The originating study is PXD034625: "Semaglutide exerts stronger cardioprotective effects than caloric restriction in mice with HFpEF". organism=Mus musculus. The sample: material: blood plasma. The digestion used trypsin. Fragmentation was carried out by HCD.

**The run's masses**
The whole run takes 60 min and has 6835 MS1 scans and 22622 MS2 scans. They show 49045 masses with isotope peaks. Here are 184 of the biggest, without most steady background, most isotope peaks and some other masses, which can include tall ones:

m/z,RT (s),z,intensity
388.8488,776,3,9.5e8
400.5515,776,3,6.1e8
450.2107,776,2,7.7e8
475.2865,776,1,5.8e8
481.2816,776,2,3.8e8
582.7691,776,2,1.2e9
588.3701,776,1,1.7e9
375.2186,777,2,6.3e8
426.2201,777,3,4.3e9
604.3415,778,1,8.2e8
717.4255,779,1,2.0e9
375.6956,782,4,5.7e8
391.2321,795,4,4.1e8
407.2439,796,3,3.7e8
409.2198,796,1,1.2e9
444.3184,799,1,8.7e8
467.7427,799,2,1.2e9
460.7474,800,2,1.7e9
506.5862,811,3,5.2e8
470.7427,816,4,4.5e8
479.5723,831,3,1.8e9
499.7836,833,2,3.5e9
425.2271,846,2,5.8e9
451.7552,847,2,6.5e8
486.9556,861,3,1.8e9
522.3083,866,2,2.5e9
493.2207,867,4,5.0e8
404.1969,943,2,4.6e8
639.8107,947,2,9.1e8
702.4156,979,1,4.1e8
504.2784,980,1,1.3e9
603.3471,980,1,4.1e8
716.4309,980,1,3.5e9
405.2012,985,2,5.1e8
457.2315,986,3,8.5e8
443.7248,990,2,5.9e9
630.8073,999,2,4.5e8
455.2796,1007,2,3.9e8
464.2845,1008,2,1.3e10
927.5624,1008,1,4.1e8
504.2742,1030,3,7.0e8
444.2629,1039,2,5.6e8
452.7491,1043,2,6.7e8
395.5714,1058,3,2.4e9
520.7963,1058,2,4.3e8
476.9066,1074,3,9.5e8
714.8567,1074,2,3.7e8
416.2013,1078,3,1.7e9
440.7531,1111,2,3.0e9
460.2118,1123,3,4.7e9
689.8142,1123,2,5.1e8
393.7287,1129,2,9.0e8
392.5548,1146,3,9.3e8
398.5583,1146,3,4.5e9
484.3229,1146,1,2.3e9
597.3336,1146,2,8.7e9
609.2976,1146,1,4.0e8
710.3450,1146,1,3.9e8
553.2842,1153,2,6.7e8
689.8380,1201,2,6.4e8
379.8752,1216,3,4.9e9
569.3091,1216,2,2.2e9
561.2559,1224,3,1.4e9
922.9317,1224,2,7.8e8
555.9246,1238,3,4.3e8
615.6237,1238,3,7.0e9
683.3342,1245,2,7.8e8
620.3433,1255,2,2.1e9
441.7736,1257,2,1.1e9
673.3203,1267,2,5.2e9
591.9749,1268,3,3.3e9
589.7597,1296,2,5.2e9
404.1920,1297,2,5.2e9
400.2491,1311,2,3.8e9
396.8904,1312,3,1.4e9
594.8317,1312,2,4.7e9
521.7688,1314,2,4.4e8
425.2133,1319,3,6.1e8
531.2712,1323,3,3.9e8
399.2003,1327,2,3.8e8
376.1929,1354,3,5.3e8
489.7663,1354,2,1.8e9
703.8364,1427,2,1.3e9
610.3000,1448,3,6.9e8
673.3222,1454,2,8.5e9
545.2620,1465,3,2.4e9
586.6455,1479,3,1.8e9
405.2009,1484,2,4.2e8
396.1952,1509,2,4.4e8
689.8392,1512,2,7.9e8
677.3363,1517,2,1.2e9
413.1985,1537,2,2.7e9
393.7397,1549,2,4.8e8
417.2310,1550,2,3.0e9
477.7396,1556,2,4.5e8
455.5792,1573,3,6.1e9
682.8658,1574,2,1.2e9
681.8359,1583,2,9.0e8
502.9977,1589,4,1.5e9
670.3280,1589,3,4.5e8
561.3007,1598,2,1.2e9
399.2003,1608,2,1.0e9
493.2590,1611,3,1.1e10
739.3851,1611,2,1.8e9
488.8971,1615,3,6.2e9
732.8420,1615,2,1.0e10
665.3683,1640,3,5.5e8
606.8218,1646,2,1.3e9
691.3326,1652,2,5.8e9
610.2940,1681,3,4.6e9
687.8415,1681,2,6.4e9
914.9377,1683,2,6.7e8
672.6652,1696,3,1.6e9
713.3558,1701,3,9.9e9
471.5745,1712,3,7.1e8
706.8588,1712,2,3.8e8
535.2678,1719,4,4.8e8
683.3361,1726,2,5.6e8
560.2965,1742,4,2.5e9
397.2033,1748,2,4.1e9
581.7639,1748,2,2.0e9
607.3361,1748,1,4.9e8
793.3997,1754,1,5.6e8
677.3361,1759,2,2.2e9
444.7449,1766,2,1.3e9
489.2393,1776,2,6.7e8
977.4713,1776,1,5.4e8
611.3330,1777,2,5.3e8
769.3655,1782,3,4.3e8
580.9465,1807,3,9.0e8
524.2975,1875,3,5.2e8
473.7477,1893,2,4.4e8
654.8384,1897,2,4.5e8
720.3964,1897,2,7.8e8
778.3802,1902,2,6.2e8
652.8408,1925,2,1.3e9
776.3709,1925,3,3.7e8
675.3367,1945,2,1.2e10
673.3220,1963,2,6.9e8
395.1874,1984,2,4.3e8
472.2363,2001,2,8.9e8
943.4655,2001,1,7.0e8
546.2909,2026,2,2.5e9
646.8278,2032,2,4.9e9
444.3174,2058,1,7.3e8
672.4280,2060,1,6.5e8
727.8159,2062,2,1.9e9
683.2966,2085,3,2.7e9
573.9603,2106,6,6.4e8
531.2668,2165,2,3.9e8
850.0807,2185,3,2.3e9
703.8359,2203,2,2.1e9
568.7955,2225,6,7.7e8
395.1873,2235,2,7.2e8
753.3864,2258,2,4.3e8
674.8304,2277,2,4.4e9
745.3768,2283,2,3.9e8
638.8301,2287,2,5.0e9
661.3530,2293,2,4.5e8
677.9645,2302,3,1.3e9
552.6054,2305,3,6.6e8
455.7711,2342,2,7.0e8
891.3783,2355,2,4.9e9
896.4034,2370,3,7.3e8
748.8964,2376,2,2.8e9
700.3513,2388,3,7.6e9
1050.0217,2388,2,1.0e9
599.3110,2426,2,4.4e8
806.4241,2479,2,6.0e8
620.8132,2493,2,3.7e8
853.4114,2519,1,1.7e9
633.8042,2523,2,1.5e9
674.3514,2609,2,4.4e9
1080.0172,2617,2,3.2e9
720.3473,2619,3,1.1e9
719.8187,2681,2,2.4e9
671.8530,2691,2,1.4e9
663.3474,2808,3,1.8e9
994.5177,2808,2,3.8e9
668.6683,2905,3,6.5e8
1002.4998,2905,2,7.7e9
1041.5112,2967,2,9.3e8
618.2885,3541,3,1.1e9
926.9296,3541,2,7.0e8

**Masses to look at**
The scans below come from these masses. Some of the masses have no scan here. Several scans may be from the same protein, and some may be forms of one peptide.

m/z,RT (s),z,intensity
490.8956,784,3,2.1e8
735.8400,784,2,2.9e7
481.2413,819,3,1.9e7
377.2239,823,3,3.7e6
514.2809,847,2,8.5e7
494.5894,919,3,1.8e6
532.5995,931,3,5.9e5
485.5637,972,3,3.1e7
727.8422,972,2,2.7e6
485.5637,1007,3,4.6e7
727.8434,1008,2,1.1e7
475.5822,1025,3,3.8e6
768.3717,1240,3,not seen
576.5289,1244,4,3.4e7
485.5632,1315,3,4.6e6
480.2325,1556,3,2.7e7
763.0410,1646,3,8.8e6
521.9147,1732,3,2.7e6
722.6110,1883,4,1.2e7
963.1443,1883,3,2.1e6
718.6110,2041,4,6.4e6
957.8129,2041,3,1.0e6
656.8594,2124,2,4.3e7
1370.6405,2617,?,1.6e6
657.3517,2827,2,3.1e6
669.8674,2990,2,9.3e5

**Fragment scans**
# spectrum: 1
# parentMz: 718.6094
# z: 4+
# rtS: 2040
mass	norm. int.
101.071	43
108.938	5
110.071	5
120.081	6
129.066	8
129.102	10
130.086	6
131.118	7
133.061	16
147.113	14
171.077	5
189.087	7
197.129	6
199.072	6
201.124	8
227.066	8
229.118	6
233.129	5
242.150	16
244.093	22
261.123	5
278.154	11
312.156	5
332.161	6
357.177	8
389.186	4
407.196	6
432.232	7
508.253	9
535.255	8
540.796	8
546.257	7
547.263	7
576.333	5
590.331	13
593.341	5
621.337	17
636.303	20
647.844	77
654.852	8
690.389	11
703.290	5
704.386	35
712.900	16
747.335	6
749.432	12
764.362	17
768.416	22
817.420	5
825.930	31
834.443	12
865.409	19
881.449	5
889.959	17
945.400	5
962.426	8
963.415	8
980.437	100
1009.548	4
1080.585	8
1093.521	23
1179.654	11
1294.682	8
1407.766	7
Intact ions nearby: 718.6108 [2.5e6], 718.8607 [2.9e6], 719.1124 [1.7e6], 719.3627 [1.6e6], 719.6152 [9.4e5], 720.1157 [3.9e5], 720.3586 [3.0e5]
Peak annotations:
y1: 147.113
y2: 278.154
y3: 407.196
y4: 535.255
y5: 636.303
y6: 764.362
y7: 865.409
y8: 980.437
y9: 1093.521
y9^2: 547.263
b2: 242.150
b4: 508.253
b5: 621.337
b6: 749.432
b8: 1009.548
b9: 1080.585
b9^2: 540.796
b10: 1179.654
b10^2: 590.331
b11: 1294.682
b11^2: 647.844
b11^3: 432.232
b12: 1407.766
b12^2: 704.386
b13^2: 768.416
b14^2: 825.930
b15^2: 889.959
y1-18: 129.102
y1-17: 130.086
y3-18: 389.186
y6-17: 747.335
y8-18: 962.426
y8-17: 963.415
b14-17^2: 817.420
b15-17^2: 881.449
a5: 593.341
internal DL-28: 201.124
internal DL: 229.118
internal PY-28: 233.129
internal QD: 244.093
internal PY: 261.123
internal PYA: 332.161
internal DLQ: 357.177
internal PYAVD: 546.257
immonium Q: 101.071
immonium H: 110.071
Call: LQEHLKPYAVDLQDQIN(+0.98)TQTQEMK
Probability: 0.99
From: Apolipoprotein A-IV (Apoa4, P06728)

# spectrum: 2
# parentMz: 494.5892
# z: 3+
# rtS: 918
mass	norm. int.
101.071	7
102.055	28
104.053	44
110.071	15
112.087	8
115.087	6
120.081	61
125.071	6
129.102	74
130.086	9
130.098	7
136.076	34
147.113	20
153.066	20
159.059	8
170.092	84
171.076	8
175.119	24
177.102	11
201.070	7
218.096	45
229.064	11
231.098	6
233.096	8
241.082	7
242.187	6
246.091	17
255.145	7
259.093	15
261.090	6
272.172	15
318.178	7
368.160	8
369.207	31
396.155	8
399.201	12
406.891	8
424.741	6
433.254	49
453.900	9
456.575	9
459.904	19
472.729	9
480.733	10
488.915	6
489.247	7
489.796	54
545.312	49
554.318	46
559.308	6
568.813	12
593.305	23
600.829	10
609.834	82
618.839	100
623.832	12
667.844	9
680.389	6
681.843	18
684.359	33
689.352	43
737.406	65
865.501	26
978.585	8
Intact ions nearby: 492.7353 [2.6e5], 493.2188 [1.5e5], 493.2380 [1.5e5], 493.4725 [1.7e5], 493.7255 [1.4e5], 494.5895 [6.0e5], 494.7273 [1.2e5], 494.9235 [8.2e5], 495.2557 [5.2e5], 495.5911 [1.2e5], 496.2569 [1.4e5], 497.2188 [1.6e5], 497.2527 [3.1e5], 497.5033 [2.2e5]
Peak annotations:
y1: 175.119
y2: 272.172
y5: 680.389
y6: 737.406
y6^2: 369.207
y7: 865.501
y7^2: 433.254
y8: 978.585
y8^2: 489.796
y9^2: 554.318
y10^2: 618.839
y11^2: 684.359
y11^3: 456.575
b2: 246.091
y2-17: 255.145
y7-17^2: 424.741
y9-18^2: 545.312
y10-18^2: 609.834
b2-17: 229.064
a2: 218.096
prec-17^3: 488.915
internal EE-28: 231.098
internal ME-28: 233.096
internal EE-18: 241.082
internal LK: 242.187
internal EE: 259.093
internal ME: 261.090
immonium E: 102.055
immonium M: 104.053
immonium H: 110.071
immonium R-17: 112.087
prec-17^3+i: 489.247
Call: NMEELKGH(+57.02)LTPR
Probability: 0.70
Also possible: another sequence or form - 0.30
From: Apolipoprotein A-IV (Apoa4, P06728), if the peptide is right

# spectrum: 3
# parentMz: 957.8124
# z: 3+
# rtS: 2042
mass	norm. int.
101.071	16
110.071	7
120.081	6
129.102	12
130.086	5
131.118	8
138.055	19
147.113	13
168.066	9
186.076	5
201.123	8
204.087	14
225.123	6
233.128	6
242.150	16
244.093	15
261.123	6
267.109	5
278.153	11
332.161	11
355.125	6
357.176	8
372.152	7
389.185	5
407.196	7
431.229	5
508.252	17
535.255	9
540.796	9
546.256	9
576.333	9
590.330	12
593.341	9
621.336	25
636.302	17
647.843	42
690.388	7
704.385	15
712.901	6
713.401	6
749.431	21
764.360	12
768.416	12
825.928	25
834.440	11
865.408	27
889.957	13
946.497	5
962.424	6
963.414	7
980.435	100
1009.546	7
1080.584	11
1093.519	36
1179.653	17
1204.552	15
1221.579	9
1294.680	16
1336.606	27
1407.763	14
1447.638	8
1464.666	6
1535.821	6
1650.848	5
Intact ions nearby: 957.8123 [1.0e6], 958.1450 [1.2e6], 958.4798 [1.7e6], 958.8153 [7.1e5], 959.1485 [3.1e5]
The same neutral mass as scan 1, in a different charge state and at about the same time. The peaks in common include that scan's y2, y3, y4, y5, y6, y7, y8 and y9.
Peak annotations:
y1: 147.113
y2: 278.153
y3: 407.196
y4: 535.255
y5: 636.302
y6: 764.360
y7: 865.408
y8: 980.435
y9: 1093.519
y10: 1221.579
y11: 1336.606
y12: 1464.666
b2: 242.150
b4: 508.252
b5: 621.336
b6: 749.431
b8: 1009.546
b9: 1080.584
b9^2: 540.796
b10: 1179.653
b10^2: 590.330
b11: 1294.680
b11^2: 647.843
b12: 1407.763
b12^2: 704.385
b13: 1535.821
b13^2: 768.416
b14: 1650.848
b14^2: 825.928
b15^2: 889.957
b16^2: 946.497
y1-18: 129.102
y1-17: 130.086
y2-17: 261.123
y3-18: 389.185
y8-18: 962.424
y8-17: 963.414
y10-17: 1204.552
y12-17: 1447.638
b2-17: 225.123
a5: 593.341
internal QD: 244.093
internal EH: 267.109
internal PYA: 332.161
internal DLQ: 357.176
internal QDQ: 372.152
internal PYAV: 431.229
internal PYAVD: 546.256
immonium Q: 101.071
immonium H: 110.071
Call: LQEHLKPYAVDLQDQIN(+0.98)TQTQEMK
Probability: 0.99
From: Apolipoprotein A-IV (Apoa4, P06728)

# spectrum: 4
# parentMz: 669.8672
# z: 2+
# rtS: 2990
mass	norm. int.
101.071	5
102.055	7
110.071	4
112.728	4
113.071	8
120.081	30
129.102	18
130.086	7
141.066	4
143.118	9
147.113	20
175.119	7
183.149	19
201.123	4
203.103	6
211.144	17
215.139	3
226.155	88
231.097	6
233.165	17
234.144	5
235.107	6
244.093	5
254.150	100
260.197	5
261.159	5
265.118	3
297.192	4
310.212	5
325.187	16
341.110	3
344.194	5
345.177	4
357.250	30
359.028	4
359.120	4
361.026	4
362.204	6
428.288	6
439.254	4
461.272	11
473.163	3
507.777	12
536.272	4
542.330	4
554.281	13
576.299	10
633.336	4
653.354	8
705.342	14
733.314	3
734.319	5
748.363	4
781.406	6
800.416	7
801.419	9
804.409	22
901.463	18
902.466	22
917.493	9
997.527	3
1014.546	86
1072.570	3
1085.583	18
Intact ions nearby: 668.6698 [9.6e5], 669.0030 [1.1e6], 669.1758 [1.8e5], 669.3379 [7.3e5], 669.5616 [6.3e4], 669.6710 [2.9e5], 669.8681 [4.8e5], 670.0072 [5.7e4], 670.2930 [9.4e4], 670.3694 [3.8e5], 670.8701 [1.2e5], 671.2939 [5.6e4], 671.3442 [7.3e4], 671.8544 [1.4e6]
Peak annotations:
y1: 147.113
y2: 234.144
y3: 362.204
y4: 461.272
y5: 576.299
y6: 705.342
y7: 804.409
y8: 917.493
y9: 1014.546
y9^2: 507.777
y10: 1085.583
b1: 141.066
b2: 254.150
b3: 325.187
y1-18: 129.102
y1-17: 130.086
y3-18: 344.194
y3-17: 345.177
y9-17: 997.527
a1: 113.071
a2: 226.155
a3: 297.192
internal PL-28: 183.149
internal PL: 211.144
internal PLV: 310.212
internal PLVE: 439.254
internal PLVED: 554.281
internal PLVEDV: 653.354
immonium Q: 101.071
immonium E: 102.055
Call: (+26.02)-NLAPLVEDVQSK
Probability: 0.85
Also possible: another sequence or form - 0.15
From: Apolipoprotein A-IV (Apoa4, P06728)

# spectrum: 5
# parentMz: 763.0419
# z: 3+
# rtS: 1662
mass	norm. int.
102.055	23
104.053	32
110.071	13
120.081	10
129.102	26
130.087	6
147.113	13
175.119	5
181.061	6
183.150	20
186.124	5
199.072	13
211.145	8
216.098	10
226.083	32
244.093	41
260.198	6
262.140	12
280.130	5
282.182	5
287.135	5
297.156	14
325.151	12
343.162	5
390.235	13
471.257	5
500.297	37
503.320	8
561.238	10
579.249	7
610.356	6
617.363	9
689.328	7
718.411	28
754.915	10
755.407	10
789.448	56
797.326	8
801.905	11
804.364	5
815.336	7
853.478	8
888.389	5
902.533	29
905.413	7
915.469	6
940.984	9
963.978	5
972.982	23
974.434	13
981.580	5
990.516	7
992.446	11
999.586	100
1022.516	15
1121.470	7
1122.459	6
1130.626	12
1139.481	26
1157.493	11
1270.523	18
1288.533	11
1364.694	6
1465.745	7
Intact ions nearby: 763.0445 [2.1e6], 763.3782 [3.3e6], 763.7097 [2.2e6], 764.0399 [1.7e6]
Peak annotations:
y1: 147.113
y2: 262.140
y3: 390.235
y4: 503.320
y5: 617.363
y6: 718.411
y7: 789.448
y8: 902.533
y9: 999.586
y9^2: 500.297
y10: 1130.626
y12: 1364.694
y13: 1465.745
y14^2: 801.905
y16^2: 915.469
y17^2: 972.982
y18^2: 1022.516
b2: 244.093
b3: 343.162
b10: 1157.493
b10^2: 579.249
b11: 1288.533
y1-18: 129.102
y1-17: 130.087
y9-18: 981.580
y17-64^2: 940.984
y17-18^2: 963.978
y18-64^2: 990.516
b2-18: 226.083
b3-18: 325.151
b7-18: 804.364
b8-18: 905.413
b9-18: 992.446
b10-18: 1139.481
b11-18: 1270.523
a1: 102.055
a2: 216.098
internal PL-28: 183.150
internal PL: 211.145
internal PLA: 282.182
internal ATN: 287.135
internal NLKD: 471.257
internal PLATNL: 610.356
immonium M: 104.053
immonium H: 110.071
Call: ENVDNLHTSM(+15.99)MPLATNLKDK
Probability: 0.99
From: Apolipoprotein A-IV (Apoa4, P06728)

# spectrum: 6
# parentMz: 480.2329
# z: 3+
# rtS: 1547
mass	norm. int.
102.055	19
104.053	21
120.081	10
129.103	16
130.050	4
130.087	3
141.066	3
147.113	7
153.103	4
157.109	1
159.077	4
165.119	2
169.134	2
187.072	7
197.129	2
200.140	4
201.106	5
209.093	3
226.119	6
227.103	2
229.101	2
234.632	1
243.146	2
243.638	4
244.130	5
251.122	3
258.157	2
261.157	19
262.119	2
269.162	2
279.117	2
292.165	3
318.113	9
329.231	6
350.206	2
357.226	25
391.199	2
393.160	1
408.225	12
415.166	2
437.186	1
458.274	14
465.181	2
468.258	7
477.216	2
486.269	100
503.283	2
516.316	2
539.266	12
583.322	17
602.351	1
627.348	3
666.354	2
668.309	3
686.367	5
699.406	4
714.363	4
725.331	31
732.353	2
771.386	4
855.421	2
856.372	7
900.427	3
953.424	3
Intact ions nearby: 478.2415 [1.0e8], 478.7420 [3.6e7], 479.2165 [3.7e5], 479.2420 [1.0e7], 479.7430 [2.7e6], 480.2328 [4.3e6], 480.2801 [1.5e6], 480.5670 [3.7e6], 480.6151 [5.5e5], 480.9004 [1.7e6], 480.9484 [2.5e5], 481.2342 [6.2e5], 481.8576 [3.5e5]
Peak annotations:
y1: 147.113
y2: 261.157
y3: 408.225
y4: 539.266
y5: 668.309
y6: 725.331
y7: 856.372
y8: 953.424
y8^2: 477.216
b2: 258.157
b3: 357.226
b4: 486.269
b4^2: 243.638
b5: 583.322
b5^2: 292.165
b6: 714.363
b7: 771.386
b8: 900.427
y1-18: 129.103
y1-17: 130.087
y2-18: 243.146
y2-17: 244.130
y3-17: 391.199
b4-18: 468.258
b4-18^2: 234.632
a3: 329.231
a4: 458.274
a6: 686.367
internal GE-28: 159.077
internal GE: 187.072
internal PM-28: 201.106
internal EP-18: 209.093
internal EP: 227.103
internal PM: 229.101
internal MF-28: 251.122
internal FN: 262.119
internal MF: 279.117
internal MGE: 318.113
internal MFN: 393.160
internal EPMG: 415.166
internal GEMF: 465.181
immonium E: 102.055
immonium M: 104.053
immonium F: 120.081
Call: RTVEPMGEMFNK
Probability: 0.99
From: Apolipoprotein A-IV (Apoa4, P06728)

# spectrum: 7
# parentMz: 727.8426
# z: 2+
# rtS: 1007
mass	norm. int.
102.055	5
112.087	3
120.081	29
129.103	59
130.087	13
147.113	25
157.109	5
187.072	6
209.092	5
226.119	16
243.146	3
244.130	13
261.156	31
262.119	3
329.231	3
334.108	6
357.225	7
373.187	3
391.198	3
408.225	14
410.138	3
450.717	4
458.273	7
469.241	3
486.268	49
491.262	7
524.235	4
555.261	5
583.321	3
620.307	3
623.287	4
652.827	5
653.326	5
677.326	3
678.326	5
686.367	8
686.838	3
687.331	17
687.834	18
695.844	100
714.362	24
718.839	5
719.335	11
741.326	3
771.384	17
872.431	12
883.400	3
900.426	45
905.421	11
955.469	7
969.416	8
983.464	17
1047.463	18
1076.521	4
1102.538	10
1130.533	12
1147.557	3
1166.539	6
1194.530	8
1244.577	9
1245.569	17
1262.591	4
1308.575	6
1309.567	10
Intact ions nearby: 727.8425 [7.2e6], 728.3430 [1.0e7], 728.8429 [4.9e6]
Against scan 6, the neutral mass is about 15.99 Da heavier. Recurring here: that scan's b4, b5, b6, b7, b8, y1, y2 and y3. Moved by the same mass: that scan's y4 to 555.261, y6 to 741.326, y8 to 969.416.
Peak annotations:
y1: 147.113
y2: 261.156
y3: 408.225
y4: 555.261
y6: 741.326
y8: 969.416
b3: 357.225
b4: 486.268
b5: 583.321
b6: 714.362
b7: 771.384
b8: 900.426
b8^2: 450.717
b9: 1047.463
b9^2: 524.235
b10: 1194.530
b11: 1308.575
y1-18: 129.103
y1-17: 130.087
y2-18: 243.146
y2-17: 244.130
y3-17: 391.198
y4-64: 491.262
y5-64: 620.307
y6-64: 677.326
y8-64: 905.421
b4-17: 469.241
b8-17: 883.400
b9-64: 983.464
b10-64: 1130.533
b11-64: 1244.577
a3: 329.231
a4: 458.273
a6: 686.367
a8: 872.431
a10: 1166.539
prec-64^2: 695.844
prec-18^2: 718.839
prec-17^2: 719.335
internal GE: 187.072
internal FN: 262.119
internal GEM(+15.99): 334.108
immonium E: 102.055
immonium R-17: 112.087
immonium F: 120.081
Call: RTVEPMGEM(+15.99)FNK
Probability: 0.99
From: Apolipoprotein A-IV (Apoa4, P06728)

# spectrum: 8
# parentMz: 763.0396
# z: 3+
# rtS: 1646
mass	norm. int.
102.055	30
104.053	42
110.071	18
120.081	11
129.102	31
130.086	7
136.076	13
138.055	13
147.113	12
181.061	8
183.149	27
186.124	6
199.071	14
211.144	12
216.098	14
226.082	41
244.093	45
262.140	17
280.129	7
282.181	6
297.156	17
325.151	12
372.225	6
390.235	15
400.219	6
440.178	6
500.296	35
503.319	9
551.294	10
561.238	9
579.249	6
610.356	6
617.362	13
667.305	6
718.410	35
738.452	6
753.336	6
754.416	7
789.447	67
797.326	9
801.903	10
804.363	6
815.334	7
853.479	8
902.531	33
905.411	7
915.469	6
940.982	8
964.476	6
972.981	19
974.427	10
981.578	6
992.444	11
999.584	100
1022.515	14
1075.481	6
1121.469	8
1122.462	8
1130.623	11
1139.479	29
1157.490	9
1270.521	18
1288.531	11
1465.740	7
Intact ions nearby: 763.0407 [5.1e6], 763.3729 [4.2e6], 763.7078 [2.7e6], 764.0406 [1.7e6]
Same precursor as scan 5 and at about the same time. The peaks in common include that scan's y9, y9^2, y10, y13, y14^2, y16^2, y17^2 and y18^2.
Peak annotations:
y1: 147.113
y2: 262.140
y3: 390.235
y4: 503.319
y5: 617.362
y6: 718.410
y7: 789.447
y8: 902.531
y9: 999.584
y9^2: 500.296
y10: 1130.623
y13: 1465.740
y14^2: 801.903
y16^2: 915.469
y17^2: 972.981
y18^2: 1022.515
b2: 244.093
b10: 1157.490
b10^2: 579.249
b11: 1288.531
y1-18: 129.102
y1-17: 130.086
y3-18: 372.225
y9-18: 981.578
y17-64^2: 940.982
y17-17^2: 964.476
b2-18: 226.082
b3-18: 325.151
b4-18: 440.178
b6-18: 667.305
b7-18: 804.363
b8-18: 905.411
b9-18: 992.444
b10-18: 1139.479
b11-18: 1270.521
a1: 102.055
a2: 216.098
internal PL-28: 183.149
internal PL: 211.144
internal PLA: 282.181
internal LATN: 400.219
internal PLATNL: 610.356
immonium M: 104.053
immonium H: 110.071
Call: ENVDNLHTSM(+15.99)MPLATNLKDK
Probability: 0.99
From: Apolipoprotein A-IV (Apoa4, P06728)

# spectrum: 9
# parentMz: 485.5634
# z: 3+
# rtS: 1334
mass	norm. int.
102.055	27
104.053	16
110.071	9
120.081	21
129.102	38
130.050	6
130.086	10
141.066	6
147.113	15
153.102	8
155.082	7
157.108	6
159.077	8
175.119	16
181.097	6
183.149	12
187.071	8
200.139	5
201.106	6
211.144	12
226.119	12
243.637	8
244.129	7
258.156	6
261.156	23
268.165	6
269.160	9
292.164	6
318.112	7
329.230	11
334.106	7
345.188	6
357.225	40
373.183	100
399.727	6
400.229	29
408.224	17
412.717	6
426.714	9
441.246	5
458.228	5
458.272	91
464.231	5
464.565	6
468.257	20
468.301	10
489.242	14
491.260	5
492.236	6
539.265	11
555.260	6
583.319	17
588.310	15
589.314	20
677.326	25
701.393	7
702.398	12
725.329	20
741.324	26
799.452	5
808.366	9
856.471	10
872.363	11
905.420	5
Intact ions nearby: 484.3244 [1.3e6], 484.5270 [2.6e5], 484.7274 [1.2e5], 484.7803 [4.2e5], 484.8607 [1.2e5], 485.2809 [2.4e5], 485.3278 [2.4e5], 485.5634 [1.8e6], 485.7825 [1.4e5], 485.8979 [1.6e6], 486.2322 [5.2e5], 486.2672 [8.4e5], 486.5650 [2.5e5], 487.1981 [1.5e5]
The same neutral mass as scan 7, in a different charge state, but 5 min later. Recurring here: that scan's b3, b5, y1, y2, y3, y4 and y6.
Peak annotations:
y1: 147.113
y2: 261.156
y3: 408.224
y4: 555.260
y6: 741.324
y7: 872.363
b2: 258.156
b3: 357.225
b4^2: 243.637
b5: 583.319
b5^2: 292.164
y1-18: 129.102
y1-17: 130.086
y2-17: 244.129
y4-64: 491.260
y6-64: 677.326
y7-64: 808.366
y8-64: 905.420
b4-18: 468.257
a3: 329.230
prec-64^3: 464.231
internal MGE: 318.112
internal GEM(+15.99): 334.106
immonium E: 102.055
immonium M: 104.053
immonium F: 120.081
prec-64^3+i: 464.565
Call: RTVEPMGEM(+15.99)FNK
Probability: 0.60
Also possible: RTVEPM(+15.99)GEMFNK - 0.35
From: Apolipoprotein A-IV (Apoa4, P06728)

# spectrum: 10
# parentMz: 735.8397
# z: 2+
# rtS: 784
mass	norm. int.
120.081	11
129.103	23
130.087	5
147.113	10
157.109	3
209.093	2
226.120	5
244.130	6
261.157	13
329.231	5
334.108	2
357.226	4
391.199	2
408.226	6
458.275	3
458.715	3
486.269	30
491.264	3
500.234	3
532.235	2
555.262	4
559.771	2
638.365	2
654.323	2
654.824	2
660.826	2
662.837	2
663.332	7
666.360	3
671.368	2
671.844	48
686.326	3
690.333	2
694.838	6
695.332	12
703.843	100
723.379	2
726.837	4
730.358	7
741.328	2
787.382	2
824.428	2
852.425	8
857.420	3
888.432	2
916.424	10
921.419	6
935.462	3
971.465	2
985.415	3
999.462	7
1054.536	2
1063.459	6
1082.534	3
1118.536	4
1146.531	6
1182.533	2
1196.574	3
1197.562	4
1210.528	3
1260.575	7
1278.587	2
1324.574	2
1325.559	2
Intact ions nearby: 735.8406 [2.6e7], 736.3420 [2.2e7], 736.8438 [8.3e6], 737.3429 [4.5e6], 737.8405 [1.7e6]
Relative to scan 7, this peptide measures about 15.99 Da heavier. Shared peaks include scan 7's b3, b4, y1, y2, y3, y4 and y6. Moved by the same mass, divided by the ion's charge: scan 7's b6 to 730.358, b7 to 787.382, b8 to 916.424, b8^2 to 458.715, b9 to 1063.459.
Peak annotations:
y1: 147.113
y2: 261.157
y3: 408.226
y4: 555.262
y6: 741.328
y8: 985.415
b3: 357.226
b4: 486.269
b6: 730.358
b7: 787.382
b8: 916.424
b8^2: 458.715
b9: 1063.459
b9^2: 532.235
b10: 1210.528
b11: 1324.574
y1-18: 129.103
y1-17: 130.087
y2-17: 244.130
y3-17: 391.199
y4-64: 491.264
y8-64: 921.419
b6-64: 666.360
b7-64: 723.379
b8-64: 852.425
b9-64: 999.462
b10-64: 1146.531
b11-64: 1260.575
a3: 329.231
a4: 458.275
a8: 888.432
a10: 1182.533
prec-64^2: 703.843
prec-18^2: 726.837
internal M(+15.99)GE: 334.108
immonium F: 120.081
Call: RTVEPM(+15.99)GEM(+15.99)FNK
Probability: 0.99
From: Apolipoprotein A-IV (Apoa4, P06728)

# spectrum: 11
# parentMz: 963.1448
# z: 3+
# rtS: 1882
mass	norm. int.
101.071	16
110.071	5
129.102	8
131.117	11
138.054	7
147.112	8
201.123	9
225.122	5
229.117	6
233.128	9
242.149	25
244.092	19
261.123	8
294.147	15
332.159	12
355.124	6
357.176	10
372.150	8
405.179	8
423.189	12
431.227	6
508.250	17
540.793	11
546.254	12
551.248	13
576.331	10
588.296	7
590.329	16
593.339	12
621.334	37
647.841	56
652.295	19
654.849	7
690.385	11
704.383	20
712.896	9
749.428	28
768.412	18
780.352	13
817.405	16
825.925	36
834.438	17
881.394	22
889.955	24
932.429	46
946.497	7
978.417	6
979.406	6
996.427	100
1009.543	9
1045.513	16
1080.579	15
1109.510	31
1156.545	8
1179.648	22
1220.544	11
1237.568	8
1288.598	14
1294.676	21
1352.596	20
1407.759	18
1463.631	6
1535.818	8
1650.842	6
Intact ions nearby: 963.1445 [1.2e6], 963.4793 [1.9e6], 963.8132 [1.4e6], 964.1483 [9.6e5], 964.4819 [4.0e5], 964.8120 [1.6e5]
Relative to scan 3, the neutral mass is about 16.00 Da heavier. The peaks in common include that scan's b12^2, b13, b13^2, b14, b14^2, b15^2, b16^2 and y1. Shifted by that mass: that scan's y2 to 294.147, y3 to 423.189, y4 to 551.248, y5 to 652.295, y6 to 780.352.
Peak annotations:
y1: 147.112
y2: 294.147
y3: 423.189
y4: 551.248
y5: 652.295
y6: 780.352
y7: 881.394
y8: 996.427
y9: 1109.510
y10: 1237.568
y11: 1352.596
b2: 242.149
b4: 508.250
b5: 621.334
b6: 749.428
b8: 1009.543
b9: 1080.579
b9^2: 540.793
b10: 1179.648
b10^2: 590.329
b11: 1294.676
b11^2: 647.841
b12: 1407.759
b12^2: 704.383
b13: 1535.818
b13^2: 768.412
b14: 1650.842
b14^2: 825.925
b15^2: 889.955
b16^2: 946.497
y1-18: 129.102
y3-18: 405.179
y5-64: 588.296
y8-64: 932.429
y8-18: 978.417
y8-17: 979.406
y9-64: 1045.513
y9-18^2: 546.254
y10-17: 1220.544
y11-64: 1288.598
y12-17: 1463.631
b2-17: 225.122
b14-17^2: 817.405
a5: 593.339
internal DL-28: 201.123
internal DL: 229.117
internal PY-28: 233.128
internal QD: 244.092
internal PY: 261.123
internal PYA: 332.159
internal DLQ: 357.176
internal QDQ: 372.150
internal PYAV: 431.227
immonium Q: 101.071
immonium H: 110.071
Call: LQEHLKPYAVDLQDQIN(+0.98)TQTQEM(+15.99)K
Probability: 0.98
From: Apolipoprotein A-IV (Apoa4, P06728)

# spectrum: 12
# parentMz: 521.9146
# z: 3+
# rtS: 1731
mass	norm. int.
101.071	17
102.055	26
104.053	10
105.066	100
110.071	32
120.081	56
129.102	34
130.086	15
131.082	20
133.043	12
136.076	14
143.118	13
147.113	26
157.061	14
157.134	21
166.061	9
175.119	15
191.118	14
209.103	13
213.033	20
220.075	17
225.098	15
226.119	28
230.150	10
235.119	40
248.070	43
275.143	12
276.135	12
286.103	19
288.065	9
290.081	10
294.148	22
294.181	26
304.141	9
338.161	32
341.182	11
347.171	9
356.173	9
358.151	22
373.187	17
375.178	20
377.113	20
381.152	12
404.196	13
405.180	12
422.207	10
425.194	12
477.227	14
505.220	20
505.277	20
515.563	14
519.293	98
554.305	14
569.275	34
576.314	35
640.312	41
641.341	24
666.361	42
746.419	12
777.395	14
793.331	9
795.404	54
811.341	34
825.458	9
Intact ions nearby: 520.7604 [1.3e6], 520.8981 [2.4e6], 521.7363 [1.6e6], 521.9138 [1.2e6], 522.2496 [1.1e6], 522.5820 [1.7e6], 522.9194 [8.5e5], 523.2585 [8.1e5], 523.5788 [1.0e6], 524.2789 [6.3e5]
Peak annotations:
y1: 147.113
y2: 294.148
y3: 422.207
y4: 569.275
y5: 640.312
b7: 811.341
y1-18: 129.102
y1-17: 130.086
y2-64: 230.150
y3-18: 404.196
y3-17: 405.180
y4-64: 505.277
y5-64: 576.314
y7-64: 746.419
b7-18: 793.331
internal AFQ: 347.171
internal N(+0.98)HQ: 381.152
immonium Q: 101.071
immonium E: 102.055
immonium M: 104.053
immonium H: 110.071
immonium F: 120.081
Call: LN(+0.98)HQMEGLAFQM(+15.99)K
Probability: 0.65
Also possible: LNHQ(+0.98)MEGLAFQM(+15.99)K - 0.25
From: Apolipoprotein A-IV (Apoa4, P06728)

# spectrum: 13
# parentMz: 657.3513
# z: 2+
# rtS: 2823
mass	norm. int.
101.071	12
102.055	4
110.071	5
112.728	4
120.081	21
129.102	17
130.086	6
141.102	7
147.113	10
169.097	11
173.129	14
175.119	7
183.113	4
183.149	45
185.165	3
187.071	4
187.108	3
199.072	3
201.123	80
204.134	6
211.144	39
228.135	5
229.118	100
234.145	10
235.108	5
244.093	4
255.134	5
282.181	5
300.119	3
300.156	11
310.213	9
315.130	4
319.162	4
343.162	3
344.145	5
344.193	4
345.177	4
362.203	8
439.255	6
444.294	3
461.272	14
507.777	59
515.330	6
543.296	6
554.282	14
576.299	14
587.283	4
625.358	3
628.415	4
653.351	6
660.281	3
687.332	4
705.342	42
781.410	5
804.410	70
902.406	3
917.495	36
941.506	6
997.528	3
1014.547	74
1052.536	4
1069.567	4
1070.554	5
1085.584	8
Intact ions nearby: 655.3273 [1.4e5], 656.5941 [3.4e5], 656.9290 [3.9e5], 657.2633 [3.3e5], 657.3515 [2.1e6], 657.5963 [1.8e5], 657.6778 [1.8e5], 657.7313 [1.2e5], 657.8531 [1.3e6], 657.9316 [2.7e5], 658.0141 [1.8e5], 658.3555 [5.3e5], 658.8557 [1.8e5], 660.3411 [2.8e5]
Against scan 4, this peptide measures about 25.03 Da lighter. Recurring here: that scan's y4, y5, y6, y7, y8, y9, y9^2 and y10. Shifted by that mass: scan 4's b2 to 229.118, b3 to 300.156.
Peak annotations:
y1: 147.113
y2: 234.145
y3: 362.203
y4: 461.272
y5: 576.299
y6: 705.342
y7: 804.410
y8: 917.495
y9: 1014.547
y9^2: 507.777
y10: 1085.584
y10^2: 543.296
b2: 229.118
b3: 300.156
y1-18: 129.102
y1-17: 130.086
y3-18: 344.193
y3-17: 345.177
y6-18: 687.332
y9-17: 997.528
a2: 201.123
internal AP-28: 141.102
internal AP: 169.097
internal PL-28: 183.149
internal PL: 211.144
internal VQ: 228.135
internal LAP: 282.181
internal PLV: 310.213
internal DVQ: 343.162
internal VED: 344.145
internal PLVE: 439.255
internal PLVED: 554.282
internal PLVEDV: 653.351
immonium Q: 101.071
immonium E: 102.055
Call: N(+0.98)LAPLVEDVQSK
Probability: 0.98
From: Apolipoprotein A-IV (Apoa4, P06728)

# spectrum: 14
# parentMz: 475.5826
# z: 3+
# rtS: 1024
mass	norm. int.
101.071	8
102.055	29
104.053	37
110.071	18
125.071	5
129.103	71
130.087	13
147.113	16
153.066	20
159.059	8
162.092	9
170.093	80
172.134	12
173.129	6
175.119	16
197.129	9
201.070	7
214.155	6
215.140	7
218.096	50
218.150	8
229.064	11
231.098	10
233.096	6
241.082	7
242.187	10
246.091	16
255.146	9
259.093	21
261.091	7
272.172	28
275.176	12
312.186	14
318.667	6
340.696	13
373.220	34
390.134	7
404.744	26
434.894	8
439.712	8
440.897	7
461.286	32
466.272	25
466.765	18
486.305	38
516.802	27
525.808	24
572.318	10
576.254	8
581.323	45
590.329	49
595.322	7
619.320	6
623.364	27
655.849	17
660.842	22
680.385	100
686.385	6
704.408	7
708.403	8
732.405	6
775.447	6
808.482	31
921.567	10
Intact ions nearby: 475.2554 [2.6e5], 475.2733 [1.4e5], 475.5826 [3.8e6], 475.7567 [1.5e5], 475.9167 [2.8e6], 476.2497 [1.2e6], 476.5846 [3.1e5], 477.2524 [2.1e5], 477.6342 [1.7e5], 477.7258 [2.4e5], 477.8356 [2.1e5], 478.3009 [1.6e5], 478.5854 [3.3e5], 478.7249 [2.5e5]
Peak annotations:
y1: 175.119
y2: 272.172
y3: 373.220
y4: 486.305
y5: 623.364
y5^2: 312.186
y6: 680.385
y6^2: 340.696
y7: 808.482
y7^2: 404.744
y8: 921.567
y8^2: 461.286
y9^2: 525.808
y10^2: 590.329
y11^2: 655.849
b2: 246.091
y2-17: 255.146
y9-18^2: 516.802
y10-18^2: 581.323
b2-17: 229.064
a2: 218.096
internal LT-18: 197.129
internal LT: 215.140
internal EE-28: 231.098
internal ME-28: 233.096
internal EE-18: 241.082
internal LK: 242.187
internal EE: 259.093
internal ME: 261.091
internal MEE: 390.134
immonium E: 102.055
immonium M: 104.053
immonium H: 110.071
Call: NMEELKGHLTPR
Probability: 0.99
From: Apolipoprotein A-IV (Apoa4, P06728)

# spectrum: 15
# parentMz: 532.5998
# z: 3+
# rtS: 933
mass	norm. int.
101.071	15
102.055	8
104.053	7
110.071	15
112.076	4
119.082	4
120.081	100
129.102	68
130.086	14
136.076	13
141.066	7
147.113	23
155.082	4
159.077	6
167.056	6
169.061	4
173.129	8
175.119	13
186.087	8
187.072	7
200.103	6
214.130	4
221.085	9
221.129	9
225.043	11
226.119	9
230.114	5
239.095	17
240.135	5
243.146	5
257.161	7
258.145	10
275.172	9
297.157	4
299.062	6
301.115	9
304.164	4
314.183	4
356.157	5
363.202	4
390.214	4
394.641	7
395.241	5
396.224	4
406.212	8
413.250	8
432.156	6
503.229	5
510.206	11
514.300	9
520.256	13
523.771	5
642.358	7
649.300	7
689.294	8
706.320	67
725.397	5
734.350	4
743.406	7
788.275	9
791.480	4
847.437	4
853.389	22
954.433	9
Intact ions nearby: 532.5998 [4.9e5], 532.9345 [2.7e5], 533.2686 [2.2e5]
Peak annotations:
y1: 147.113
y2: 275.172
y3: 406.212
y4: 520.256
y5: 649.300
y6: 706.320
y7: 853.389
y8: 954.433
b2: 186.087
b3: 314.183
b4: 413.250
b5: 514.300
b6: 642.358
b7: 743.406
y1-18: 129.102
y1-17: 130.086
y2-18: 257.161
y2-17: 258.145
y4-17: 503.229
y6-17: 689.294
b2-17: 169.061
b3-17: 297.157
b4-18: 395.241
b4-17: 396.224
b7-18: 725.397
b7-18^2: 363.202
internal GE-28: 159.077
internal GE: 187.072
internal TQ: 230.114
internal NK: 243.146
internal GEN: 301.115
internal GENM: 432.156
immonium Q: 101.071
immonium E: 102.055
immonium M: 104.053
immonium F: 120.081
Call: ANKVTQTFGENMQK
Probability: 0.99
From: Apolipoprotein A-IV (Apoa4, P06728)

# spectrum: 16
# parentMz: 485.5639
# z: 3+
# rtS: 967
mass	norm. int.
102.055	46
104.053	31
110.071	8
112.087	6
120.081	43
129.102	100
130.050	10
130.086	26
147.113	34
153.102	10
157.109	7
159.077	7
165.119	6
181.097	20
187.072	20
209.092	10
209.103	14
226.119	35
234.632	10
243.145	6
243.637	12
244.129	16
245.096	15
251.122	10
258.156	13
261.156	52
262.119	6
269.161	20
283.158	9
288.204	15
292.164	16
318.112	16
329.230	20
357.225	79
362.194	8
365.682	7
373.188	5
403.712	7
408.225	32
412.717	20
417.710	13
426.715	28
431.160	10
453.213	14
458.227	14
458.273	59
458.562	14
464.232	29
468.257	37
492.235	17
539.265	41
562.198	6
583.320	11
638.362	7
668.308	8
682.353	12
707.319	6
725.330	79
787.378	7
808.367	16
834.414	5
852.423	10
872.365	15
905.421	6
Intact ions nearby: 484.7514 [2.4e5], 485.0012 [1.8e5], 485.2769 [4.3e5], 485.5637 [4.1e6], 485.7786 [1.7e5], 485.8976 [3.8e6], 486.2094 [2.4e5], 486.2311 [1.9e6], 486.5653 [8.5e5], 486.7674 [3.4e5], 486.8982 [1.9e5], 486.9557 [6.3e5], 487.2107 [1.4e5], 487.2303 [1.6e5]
Same neutral mass as scan 7, at another charge. A modification may sit on another residue here, which would move the fragments between the two sites. Shared peaks include that scan's b3, b5, y1, y2 and y3.
Peak annotations:
y1: 147.113
y2: 261.156
y3: 408.225
y4: 539.265
y5: 668.308
y6: 725.330
y7: 872.365
b2: 258.156
b3: 357.225
b4^2: 243.637
b5: 583.320
b5^2: 292.164
b6^2: 365.682
b7: 787.378
y1-18: 129.102
y1-17: 130.086
y2-18: 243.145
y2-17: 244.129
y6-18: 707.319
y7-64: 808.367
y8-64: 905.421
b4-18: 468.257
b4-18^2: 234.632
b5-18^2: 283.158
b8-64: 852.423
a3: 329.230
prec-64^3: 464.232
internal GE-28: 159.077
internal GE: 187.072
internal PM(+15.99): 245.096
internal FN: 262.119
internal GEM: 318.112
internal EPM(+15.99)G: 431.160
internal PM(+15.99)GEM: 562.198
immonium E: 102.055
immonium M: 104.053
immonium R-17: 112.087
immonium F: 120.081
Call: RTVEPM(+15.99)GEMFNK
Probability: 0.99
From: Apolipoprotein A-IV (Apoa4, P06728)

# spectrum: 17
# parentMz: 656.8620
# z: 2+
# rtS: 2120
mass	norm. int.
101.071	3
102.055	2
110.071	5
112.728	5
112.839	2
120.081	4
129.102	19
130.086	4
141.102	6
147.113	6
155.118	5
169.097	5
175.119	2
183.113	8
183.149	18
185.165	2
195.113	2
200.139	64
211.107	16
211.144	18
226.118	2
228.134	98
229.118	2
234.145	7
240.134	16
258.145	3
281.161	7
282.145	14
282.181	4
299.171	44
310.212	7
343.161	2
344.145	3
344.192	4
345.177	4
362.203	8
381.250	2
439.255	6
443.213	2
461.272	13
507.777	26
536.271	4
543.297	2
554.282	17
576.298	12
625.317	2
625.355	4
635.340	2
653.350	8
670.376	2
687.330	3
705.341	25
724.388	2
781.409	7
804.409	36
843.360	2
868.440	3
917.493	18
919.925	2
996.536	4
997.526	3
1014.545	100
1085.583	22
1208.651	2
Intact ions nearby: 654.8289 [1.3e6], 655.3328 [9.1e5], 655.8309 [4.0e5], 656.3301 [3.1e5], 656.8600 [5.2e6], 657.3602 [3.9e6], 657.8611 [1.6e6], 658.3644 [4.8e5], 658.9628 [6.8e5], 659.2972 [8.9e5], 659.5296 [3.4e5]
Relative to scan 13, the neutral mass is about 0.98 Da lighter. Shared peaks include scan 13's y5, y6, y7, y8, y9, y9^2, y10 and y10^2. Moved by the same mass: that scan's b2 to 228.134, b3 to 299.171.
Peak annotations:
y1: 147.113
y2: 234.145
y3: 362.203
y4: 461.272
y5: 576.298
y6: 705.341
y7: 804.409
y8: 917.493
y9: 1014.545
y9^2: 507.777
y10: 1085.583
y10^2: 543.297
b2: 228.134
b3: 299.171
y1-18: 129.102
y1-17: 130.086
y3-18: 344.192
y3-17: 345.177
y6-18: 687.330
y9-18: 996.536
y9-17: 997.526
b2-17: 211.107
b3-18: 281.161
b3-17: 282.145
a2: 200.139
internal AP-28: 141.102
internal AP: 169.097
internal PL-28: 183.149
internal PL: 211.144
internal VE: 229.118
internal LAP: 282.181
internal PLV: 310.212
internal DVQ: 343.161
internal VED: 344.145
internal APLV: 381.250
internal PLVE: 439.255
internal VEDV: 443.213
internal PLVED: 554.282
internal PLVEDV: 653.350
immonium Q: 101.071
immonium E: 102.055
Call: NLAPLVEDVQSK
Probability: 0.99
From: Apolipoprotein A-IV (Apoa4, P06728)

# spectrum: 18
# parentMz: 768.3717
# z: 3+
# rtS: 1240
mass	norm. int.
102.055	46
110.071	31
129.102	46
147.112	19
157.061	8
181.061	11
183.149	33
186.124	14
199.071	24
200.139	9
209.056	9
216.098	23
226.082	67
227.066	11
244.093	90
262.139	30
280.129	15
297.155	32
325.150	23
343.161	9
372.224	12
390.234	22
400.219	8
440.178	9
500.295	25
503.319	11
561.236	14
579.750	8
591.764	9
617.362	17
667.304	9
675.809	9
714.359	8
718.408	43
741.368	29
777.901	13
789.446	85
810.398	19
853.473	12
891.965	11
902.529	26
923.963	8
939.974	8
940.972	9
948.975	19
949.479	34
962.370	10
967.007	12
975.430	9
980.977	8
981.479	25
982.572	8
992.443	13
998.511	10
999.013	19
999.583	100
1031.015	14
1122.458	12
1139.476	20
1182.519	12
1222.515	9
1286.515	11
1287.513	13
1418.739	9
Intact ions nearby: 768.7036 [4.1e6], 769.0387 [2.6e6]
Relative to scan 5, this peptide measures about 15.99 Da heavier. The peaks in common include scan 5's y3, y4, y5, y6, y7, y8, y9 and y9^2. Shifted by that mass, divided by the ion's charge: scan 5's y17^2 to 980.977.
Peak annotations:
y1: 147.112
y2: 262.139
y3: 390.234
y4: 503.319
y5: 617.362
y6: 718.408
y7: 789.446
y8: 902.529
y9: 999.583
y9^2: 500.295
y13^2: 741.368
y17^2: 980.977
b2: 244.093
b3: 343.161
y1-18: 129.102
y3-18: 372.224
y17-64^2: 948.975
b2-18: 226.082
b2-17: 227.066
b3-18: 325.150
b4-18: 440.178
b6-18: 667.304
b9-18: 992.443
b10-18: 1139.476
b11-18: 1286.515
a1: 102.055
a2: 216.098
internal LATN: 400.219
immonium H: 110.071
y17-64^2+i: 949.479
b11-18+i: 1287.513
Call: ENVDNLHTSM(+15.99)M(+15.99)PLATNLKDK
Probability: 0.99
From: Apolipoprotein A-IV (Apoa4, P06728)

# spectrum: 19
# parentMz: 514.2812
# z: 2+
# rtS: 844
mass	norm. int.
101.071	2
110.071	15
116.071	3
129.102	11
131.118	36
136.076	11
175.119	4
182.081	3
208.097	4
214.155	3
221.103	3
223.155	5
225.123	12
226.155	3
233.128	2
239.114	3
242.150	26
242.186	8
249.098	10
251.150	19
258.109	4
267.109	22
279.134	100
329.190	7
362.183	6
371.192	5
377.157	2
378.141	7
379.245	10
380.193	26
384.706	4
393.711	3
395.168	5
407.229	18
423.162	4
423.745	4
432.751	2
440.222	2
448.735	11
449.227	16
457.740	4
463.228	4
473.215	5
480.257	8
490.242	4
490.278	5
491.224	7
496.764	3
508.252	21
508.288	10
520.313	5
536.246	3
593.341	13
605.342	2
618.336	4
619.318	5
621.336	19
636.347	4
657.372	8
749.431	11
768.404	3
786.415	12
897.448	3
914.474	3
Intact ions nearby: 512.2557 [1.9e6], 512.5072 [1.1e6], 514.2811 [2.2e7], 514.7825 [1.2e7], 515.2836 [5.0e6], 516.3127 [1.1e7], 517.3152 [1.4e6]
Relative to scan 1, the neutral mass is about 1843.86 Da lighter. Shared peaks include scan 1's b2, b4, b5 and b6.
Peak annotations:
y1: 182.081
y2: 279.134
y3: 407.229
y4: 520.313
y5: 657.372
y5^2: 329.190
y6: 786.415
y6^2: 393.711
y7: 914.474
y7^2: 457.740
b2: 242.150
b3: 371.192
b4: 508.252
b5: 621.336
b6: 749.431
b7^2: 423.745
y6-18: 768.404
y6-18^2: 384.706
y7-17: 897.448
y7-18^2: 448.735
y7-17^2: 449.227
b2-17: 225.123
b4-18: 490.242
b4-17: 491.224
a2: 214.155
a4: 480.257
a5: 593.341
internal HL-28: 223.155
internal KP: 226.155
internal EH-28: 239.114
internal LK: 242.186
internal EH-18: 249.098
internal HL: 251.150
internal QE: 258.109
internal EH: 267.109
internal EHL-18: 362.183
internal QEH-18: 377.157
internal HLK: 379.245
internal EHL: 380.193
internal QEH: 395.168
internal EHLK: 508.288
immonium Q: 101.071
immonium H: 110.071
immonium Y: 136.076
Call: LQEHLKPY
Probability: 0.99
From: Apolipoprotein A-IV (Apoa4, P06728)

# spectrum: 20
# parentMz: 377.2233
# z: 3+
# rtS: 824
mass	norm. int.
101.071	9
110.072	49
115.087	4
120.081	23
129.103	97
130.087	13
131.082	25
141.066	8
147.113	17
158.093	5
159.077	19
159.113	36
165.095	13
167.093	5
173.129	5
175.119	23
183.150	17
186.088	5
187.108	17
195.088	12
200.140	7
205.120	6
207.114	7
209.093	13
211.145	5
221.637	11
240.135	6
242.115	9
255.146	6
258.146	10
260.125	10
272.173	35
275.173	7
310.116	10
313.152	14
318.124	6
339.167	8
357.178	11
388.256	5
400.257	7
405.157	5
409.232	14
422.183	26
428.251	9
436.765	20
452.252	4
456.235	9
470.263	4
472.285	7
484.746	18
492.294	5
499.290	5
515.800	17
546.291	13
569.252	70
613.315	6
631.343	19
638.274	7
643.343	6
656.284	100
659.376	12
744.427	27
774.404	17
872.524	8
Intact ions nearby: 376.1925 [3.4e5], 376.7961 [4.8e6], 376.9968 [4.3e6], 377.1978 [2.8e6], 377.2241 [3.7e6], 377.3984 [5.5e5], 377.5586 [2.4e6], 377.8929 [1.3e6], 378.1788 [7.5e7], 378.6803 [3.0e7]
Peak annotations:
y1: 147.113
y2: 275.173
y3: 388.256
y5: 631.343
y6: 744.427
y7: 872.524
y7^2: 436.765
y8^2: 472.285
y9^2: 515.800
b2: 187.108
b3: 258.146
b8^2: 428.251
y1-18: 129.103
y1-17: 130.087
y4-17: 499.290
b3-18: 240.135
a2: 159.113
internal IDQ: 357.178
internal SAKI: 400.257
internal IDQL: 470.263
immonium Q: 101.071
Call: VSAKIDQLQK
Probability: 0.99
From: Apolipoprotein A-IV (Apoa4, P06728)

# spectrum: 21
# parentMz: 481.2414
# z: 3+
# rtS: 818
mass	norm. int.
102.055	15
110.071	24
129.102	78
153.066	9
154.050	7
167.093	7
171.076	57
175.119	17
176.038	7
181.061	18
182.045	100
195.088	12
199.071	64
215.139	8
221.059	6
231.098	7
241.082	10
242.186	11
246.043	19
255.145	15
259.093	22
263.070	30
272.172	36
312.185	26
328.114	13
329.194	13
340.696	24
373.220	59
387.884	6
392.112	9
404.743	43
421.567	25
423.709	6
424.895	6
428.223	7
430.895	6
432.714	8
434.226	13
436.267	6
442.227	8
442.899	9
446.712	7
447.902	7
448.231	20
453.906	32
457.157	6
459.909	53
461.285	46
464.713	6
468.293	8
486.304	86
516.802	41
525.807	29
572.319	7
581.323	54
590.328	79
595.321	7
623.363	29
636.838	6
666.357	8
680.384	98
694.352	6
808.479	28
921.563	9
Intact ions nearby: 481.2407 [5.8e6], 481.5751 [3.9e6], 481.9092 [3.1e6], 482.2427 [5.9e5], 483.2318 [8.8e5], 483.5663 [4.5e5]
Compared with scan 14, this peptide measures about 16.98 Da heavier. The peaks in common include scan 14's y6, y6^2, y7, y7^2, y8, y8^2, y9^2 and y10^2. Moved by the same mass: that scan's b2 to 263.070.
Peak annotations:
y1: 175.119
y2: 272.172
y3: 373.220
y4: 486.304
y5: 623.363
y5^2: 312.185
y6: 680.384
y6^2: 340.696
y7: 808.479
y7^2: 404.743
y8: 921.563
y8^2: 461.285
y9^2: 525.807
y10^2: 590.328
y11^3: 442.899
b2: 263.070
b3: 392.112
y2-17: 255.145
y4-18: 468.293
y9-18^2: 516.802
y10-18^2: 581.323
b2-64: 199.071
b2-17: 246.043
b3-64: 328.114
b4-64: 457.157
prec-64^3: 459.909
internal GH-28: 167.093
internal GH: 195.088
internal LT: 215.139
internal EE-28: 231.098
internal EE-18: 241.082
internal LK: 242.186
internal EE: 259.093
internal LKGH: 436.267
immonium E: 102.055
immonium H: 110.071
Call: N(+0.98)M(+15.99)EELKGHLTPR
Probability: 0.99
From: Apolipoprotein A-IV (Apoa4, P06728)

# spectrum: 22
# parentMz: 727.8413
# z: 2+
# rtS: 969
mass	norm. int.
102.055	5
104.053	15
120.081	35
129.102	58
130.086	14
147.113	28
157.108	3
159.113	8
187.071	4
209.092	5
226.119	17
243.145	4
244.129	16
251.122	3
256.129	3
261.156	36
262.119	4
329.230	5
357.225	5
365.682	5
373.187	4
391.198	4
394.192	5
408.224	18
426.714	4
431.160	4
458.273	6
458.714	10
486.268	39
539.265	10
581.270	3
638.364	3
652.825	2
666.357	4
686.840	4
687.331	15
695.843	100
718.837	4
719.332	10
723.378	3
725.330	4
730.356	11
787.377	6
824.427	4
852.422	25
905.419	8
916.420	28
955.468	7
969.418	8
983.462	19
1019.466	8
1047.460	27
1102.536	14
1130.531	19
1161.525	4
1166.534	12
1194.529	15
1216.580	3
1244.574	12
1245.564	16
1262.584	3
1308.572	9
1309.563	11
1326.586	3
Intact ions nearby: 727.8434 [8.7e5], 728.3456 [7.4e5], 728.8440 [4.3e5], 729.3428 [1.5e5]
Same neutral mass as scan 16, in a different charge state and at about the same time. The peaks in common include scan 16's b3, b6^2, b7, y1, y2, y3, y4 and y6.
Peak annotations:
y1: 147.113
y2: 261.156
y3: 408.224
y4: 539.265
y6: 725.330
y8: 969.418
b3: 357.225
b4: 486.268
b6: 730.356
b6^2: 365.682
b7: 787.377
b7^2: 394.192
b8: 916.420
b8^2: 458.714
b9: 1047.460
b10: 1194.529
b11: 1308.572
y1-18: 129.102
y1-17: 130.086
y2-18: 243.145
y2-17: 244.129
y3-17: 391.198
y8-64: 905.419
b6-64: 666.357
b7-64: 723.378
b8-64: 852.422
b9-64: 983.462
b10-64: 1130.531
b11-64: 1244.574
a3: 329.230
a4: 458.273
a9: 1019.466
a10: 1166.534
prec-64^2: 695.843
prec-18^2: 718.837
prec-17^2: 719.332
internal GE: 187.071
internal FN: 262.119
internal EPM(+15.99)G: 431.160
immonium E: 102.055
immonium M: 104.053
immonium F: 120.081
Call: RTVEPM(+15.99)GEMFNK
Probability: 0.99
From: Apolipoprotein A-IV (Apoa4, P06728)

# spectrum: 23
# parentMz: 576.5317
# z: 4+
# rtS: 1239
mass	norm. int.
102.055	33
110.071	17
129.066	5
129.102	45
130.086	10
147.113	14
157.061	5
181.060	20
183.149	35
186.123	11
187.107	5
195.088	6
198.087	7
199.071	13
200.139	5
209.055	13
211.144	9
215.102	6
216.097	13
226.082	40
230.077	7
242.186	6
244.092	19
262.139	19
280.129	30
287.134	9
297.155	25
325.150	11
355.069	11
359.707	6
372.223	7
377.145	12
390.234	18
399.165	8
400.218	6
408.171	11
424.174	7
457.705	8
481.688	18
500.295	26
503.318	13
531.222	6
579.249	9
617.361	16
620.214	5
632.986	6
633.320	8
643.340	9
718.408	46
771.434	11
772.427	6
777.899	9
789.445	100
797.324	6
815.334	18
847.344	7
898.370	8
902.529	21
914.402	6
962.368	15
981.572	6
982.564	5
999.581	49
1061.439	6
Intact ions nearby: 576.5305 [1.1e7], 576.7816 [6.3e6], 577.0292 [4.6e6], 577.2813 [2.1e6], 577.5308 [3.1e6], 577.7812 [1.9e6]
Same neutral mass as scan 18, at another charge and at about the same time. The peaks in common include that scan's y3, y4, y5, y6, y7, y8, y9 and y9^2.
Peak annotations:
y1: 147.113
y2: 262.139
y3: 390.234
y4: 503.318
y5: 617.361
y6: 718.408
y6^2: 359.707
y7: 789.445
y8: 902.529
y9: 999.581
y9^2: 500.295
b2: 244.092
b10^2: 579.249
y1-18: 129.102
y1-17: 130.086
y3-18: 372.223
y3-17^2: 187.107
y7-18: 771.434
y9-18: 981.572
y9-17: 982.564
b2-18: 226.082
b3-18: 325.150
a1: 102.055
a2: 216.097
internal PL-28: 183.149
internal PL: 211.144
internal VD: 215.102
internal DN: 230.077
internal LK: 242.186
internal ATN: 287.134
internal LATN: 400.218
immonium H: 110.071
Call: ENVDNLHTSM(+15.99)M(+15.99)PLATNLKDK
Probability: 0.98
From: Apolipoprotein A-IV (Apoa4, P06728)

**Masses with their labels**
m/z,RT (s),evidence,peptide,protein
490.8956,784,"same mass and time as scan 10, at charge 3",RTVEPM(+15.99)GEM(+15.99)FNK,Apoa4
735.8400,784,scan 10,RTVEPM(+15.99)GEM(+15.99)FNK,Apoa4
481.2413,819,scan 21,N(+0.98)M(+15.99)EELKGHLTPR,Apoa4
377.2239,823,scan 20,VSAKIDQLQK,Apoa4
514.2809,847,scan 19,LQEHLKPY,Apoa4
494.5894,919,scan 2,NMEELKGH(+57.02)LTPR (uncertain),"Apoa4, if the peptide is right"
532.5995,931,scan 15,ANKVTQTFGENMQK,Apoa4
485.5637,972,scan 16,RTVEPM(+15.99)GEMFNK,Apoa4
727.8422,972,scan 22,RTVEPM(+15.99)GEMFNK,Apoa4
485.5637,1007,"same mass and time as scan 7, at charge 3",RTVEPMGEM(+15.99)FNK,Apoa4
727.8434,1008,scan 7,RTVEPMGEM(+15.99)FNK,Apoa4
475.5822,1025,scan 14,NMEELKGHLTPR,Apoa4
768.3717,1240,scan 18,ENVDNLHTSM(+15.99)M(+15.99)PLATNLKDK,Apoa4
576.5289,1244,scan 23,ENVDNLHTSM(+15.99)M(+15.99)PLATNLKDK,Apoa4
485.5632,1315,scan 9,RTVEPMGEM(+15.99)FNK (site uncertain),Apoa4
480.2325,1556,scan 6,RTVEPMGEMFNK,Apoa4
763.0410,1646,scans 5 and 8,ENVDNLHTSM(+15.99)MPLATNLKDK,Apoa4
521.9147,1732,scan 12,LN(+0.98)HQMEGLAFQM(+15.99)K (site uncertain),Apoa4
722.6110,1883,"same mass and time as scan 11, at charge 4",LQEHLKPYAVDLQDQIN(+0.98)TQTQEM(+15.99)K,Apoa4
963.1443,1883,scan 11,LQEHLKPYAVDLQDQIN(+0.98)TQTQEM(+15.99)K,Apoa4
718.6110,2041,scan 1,LQEHLKPYAVDLQDQIN(+0.98)TQTQEMK,Apoa4
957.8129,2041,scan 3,LQEHLKPYAVDLQDQIN(+0.98)TQTQEMK,Apoa4
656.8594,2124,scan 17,NLAPLVEDVQSK,Apoa4
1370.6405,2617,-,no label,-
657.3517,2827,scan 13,N(+0.98)LAPLVEDVQSK,Apoa4
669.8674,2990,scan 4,(+26.02)-NLAPLVEDVQSK,Apoa4

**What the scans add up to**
- Scans 1, 3, 4, 5, 6, 7, 8, 9, 10, 11, 12, 13, 14, 15, 16, 17, 18, 19, 20, 21, 22 and 23: 9 peptides of Apolipoprotein A-IV (Apoa4, P06728). These scans cover residues 117-154, 170-189, 193-204, 234-246, 256-277 and 305-316 of its 395 residues. Scan 2 may belong here too.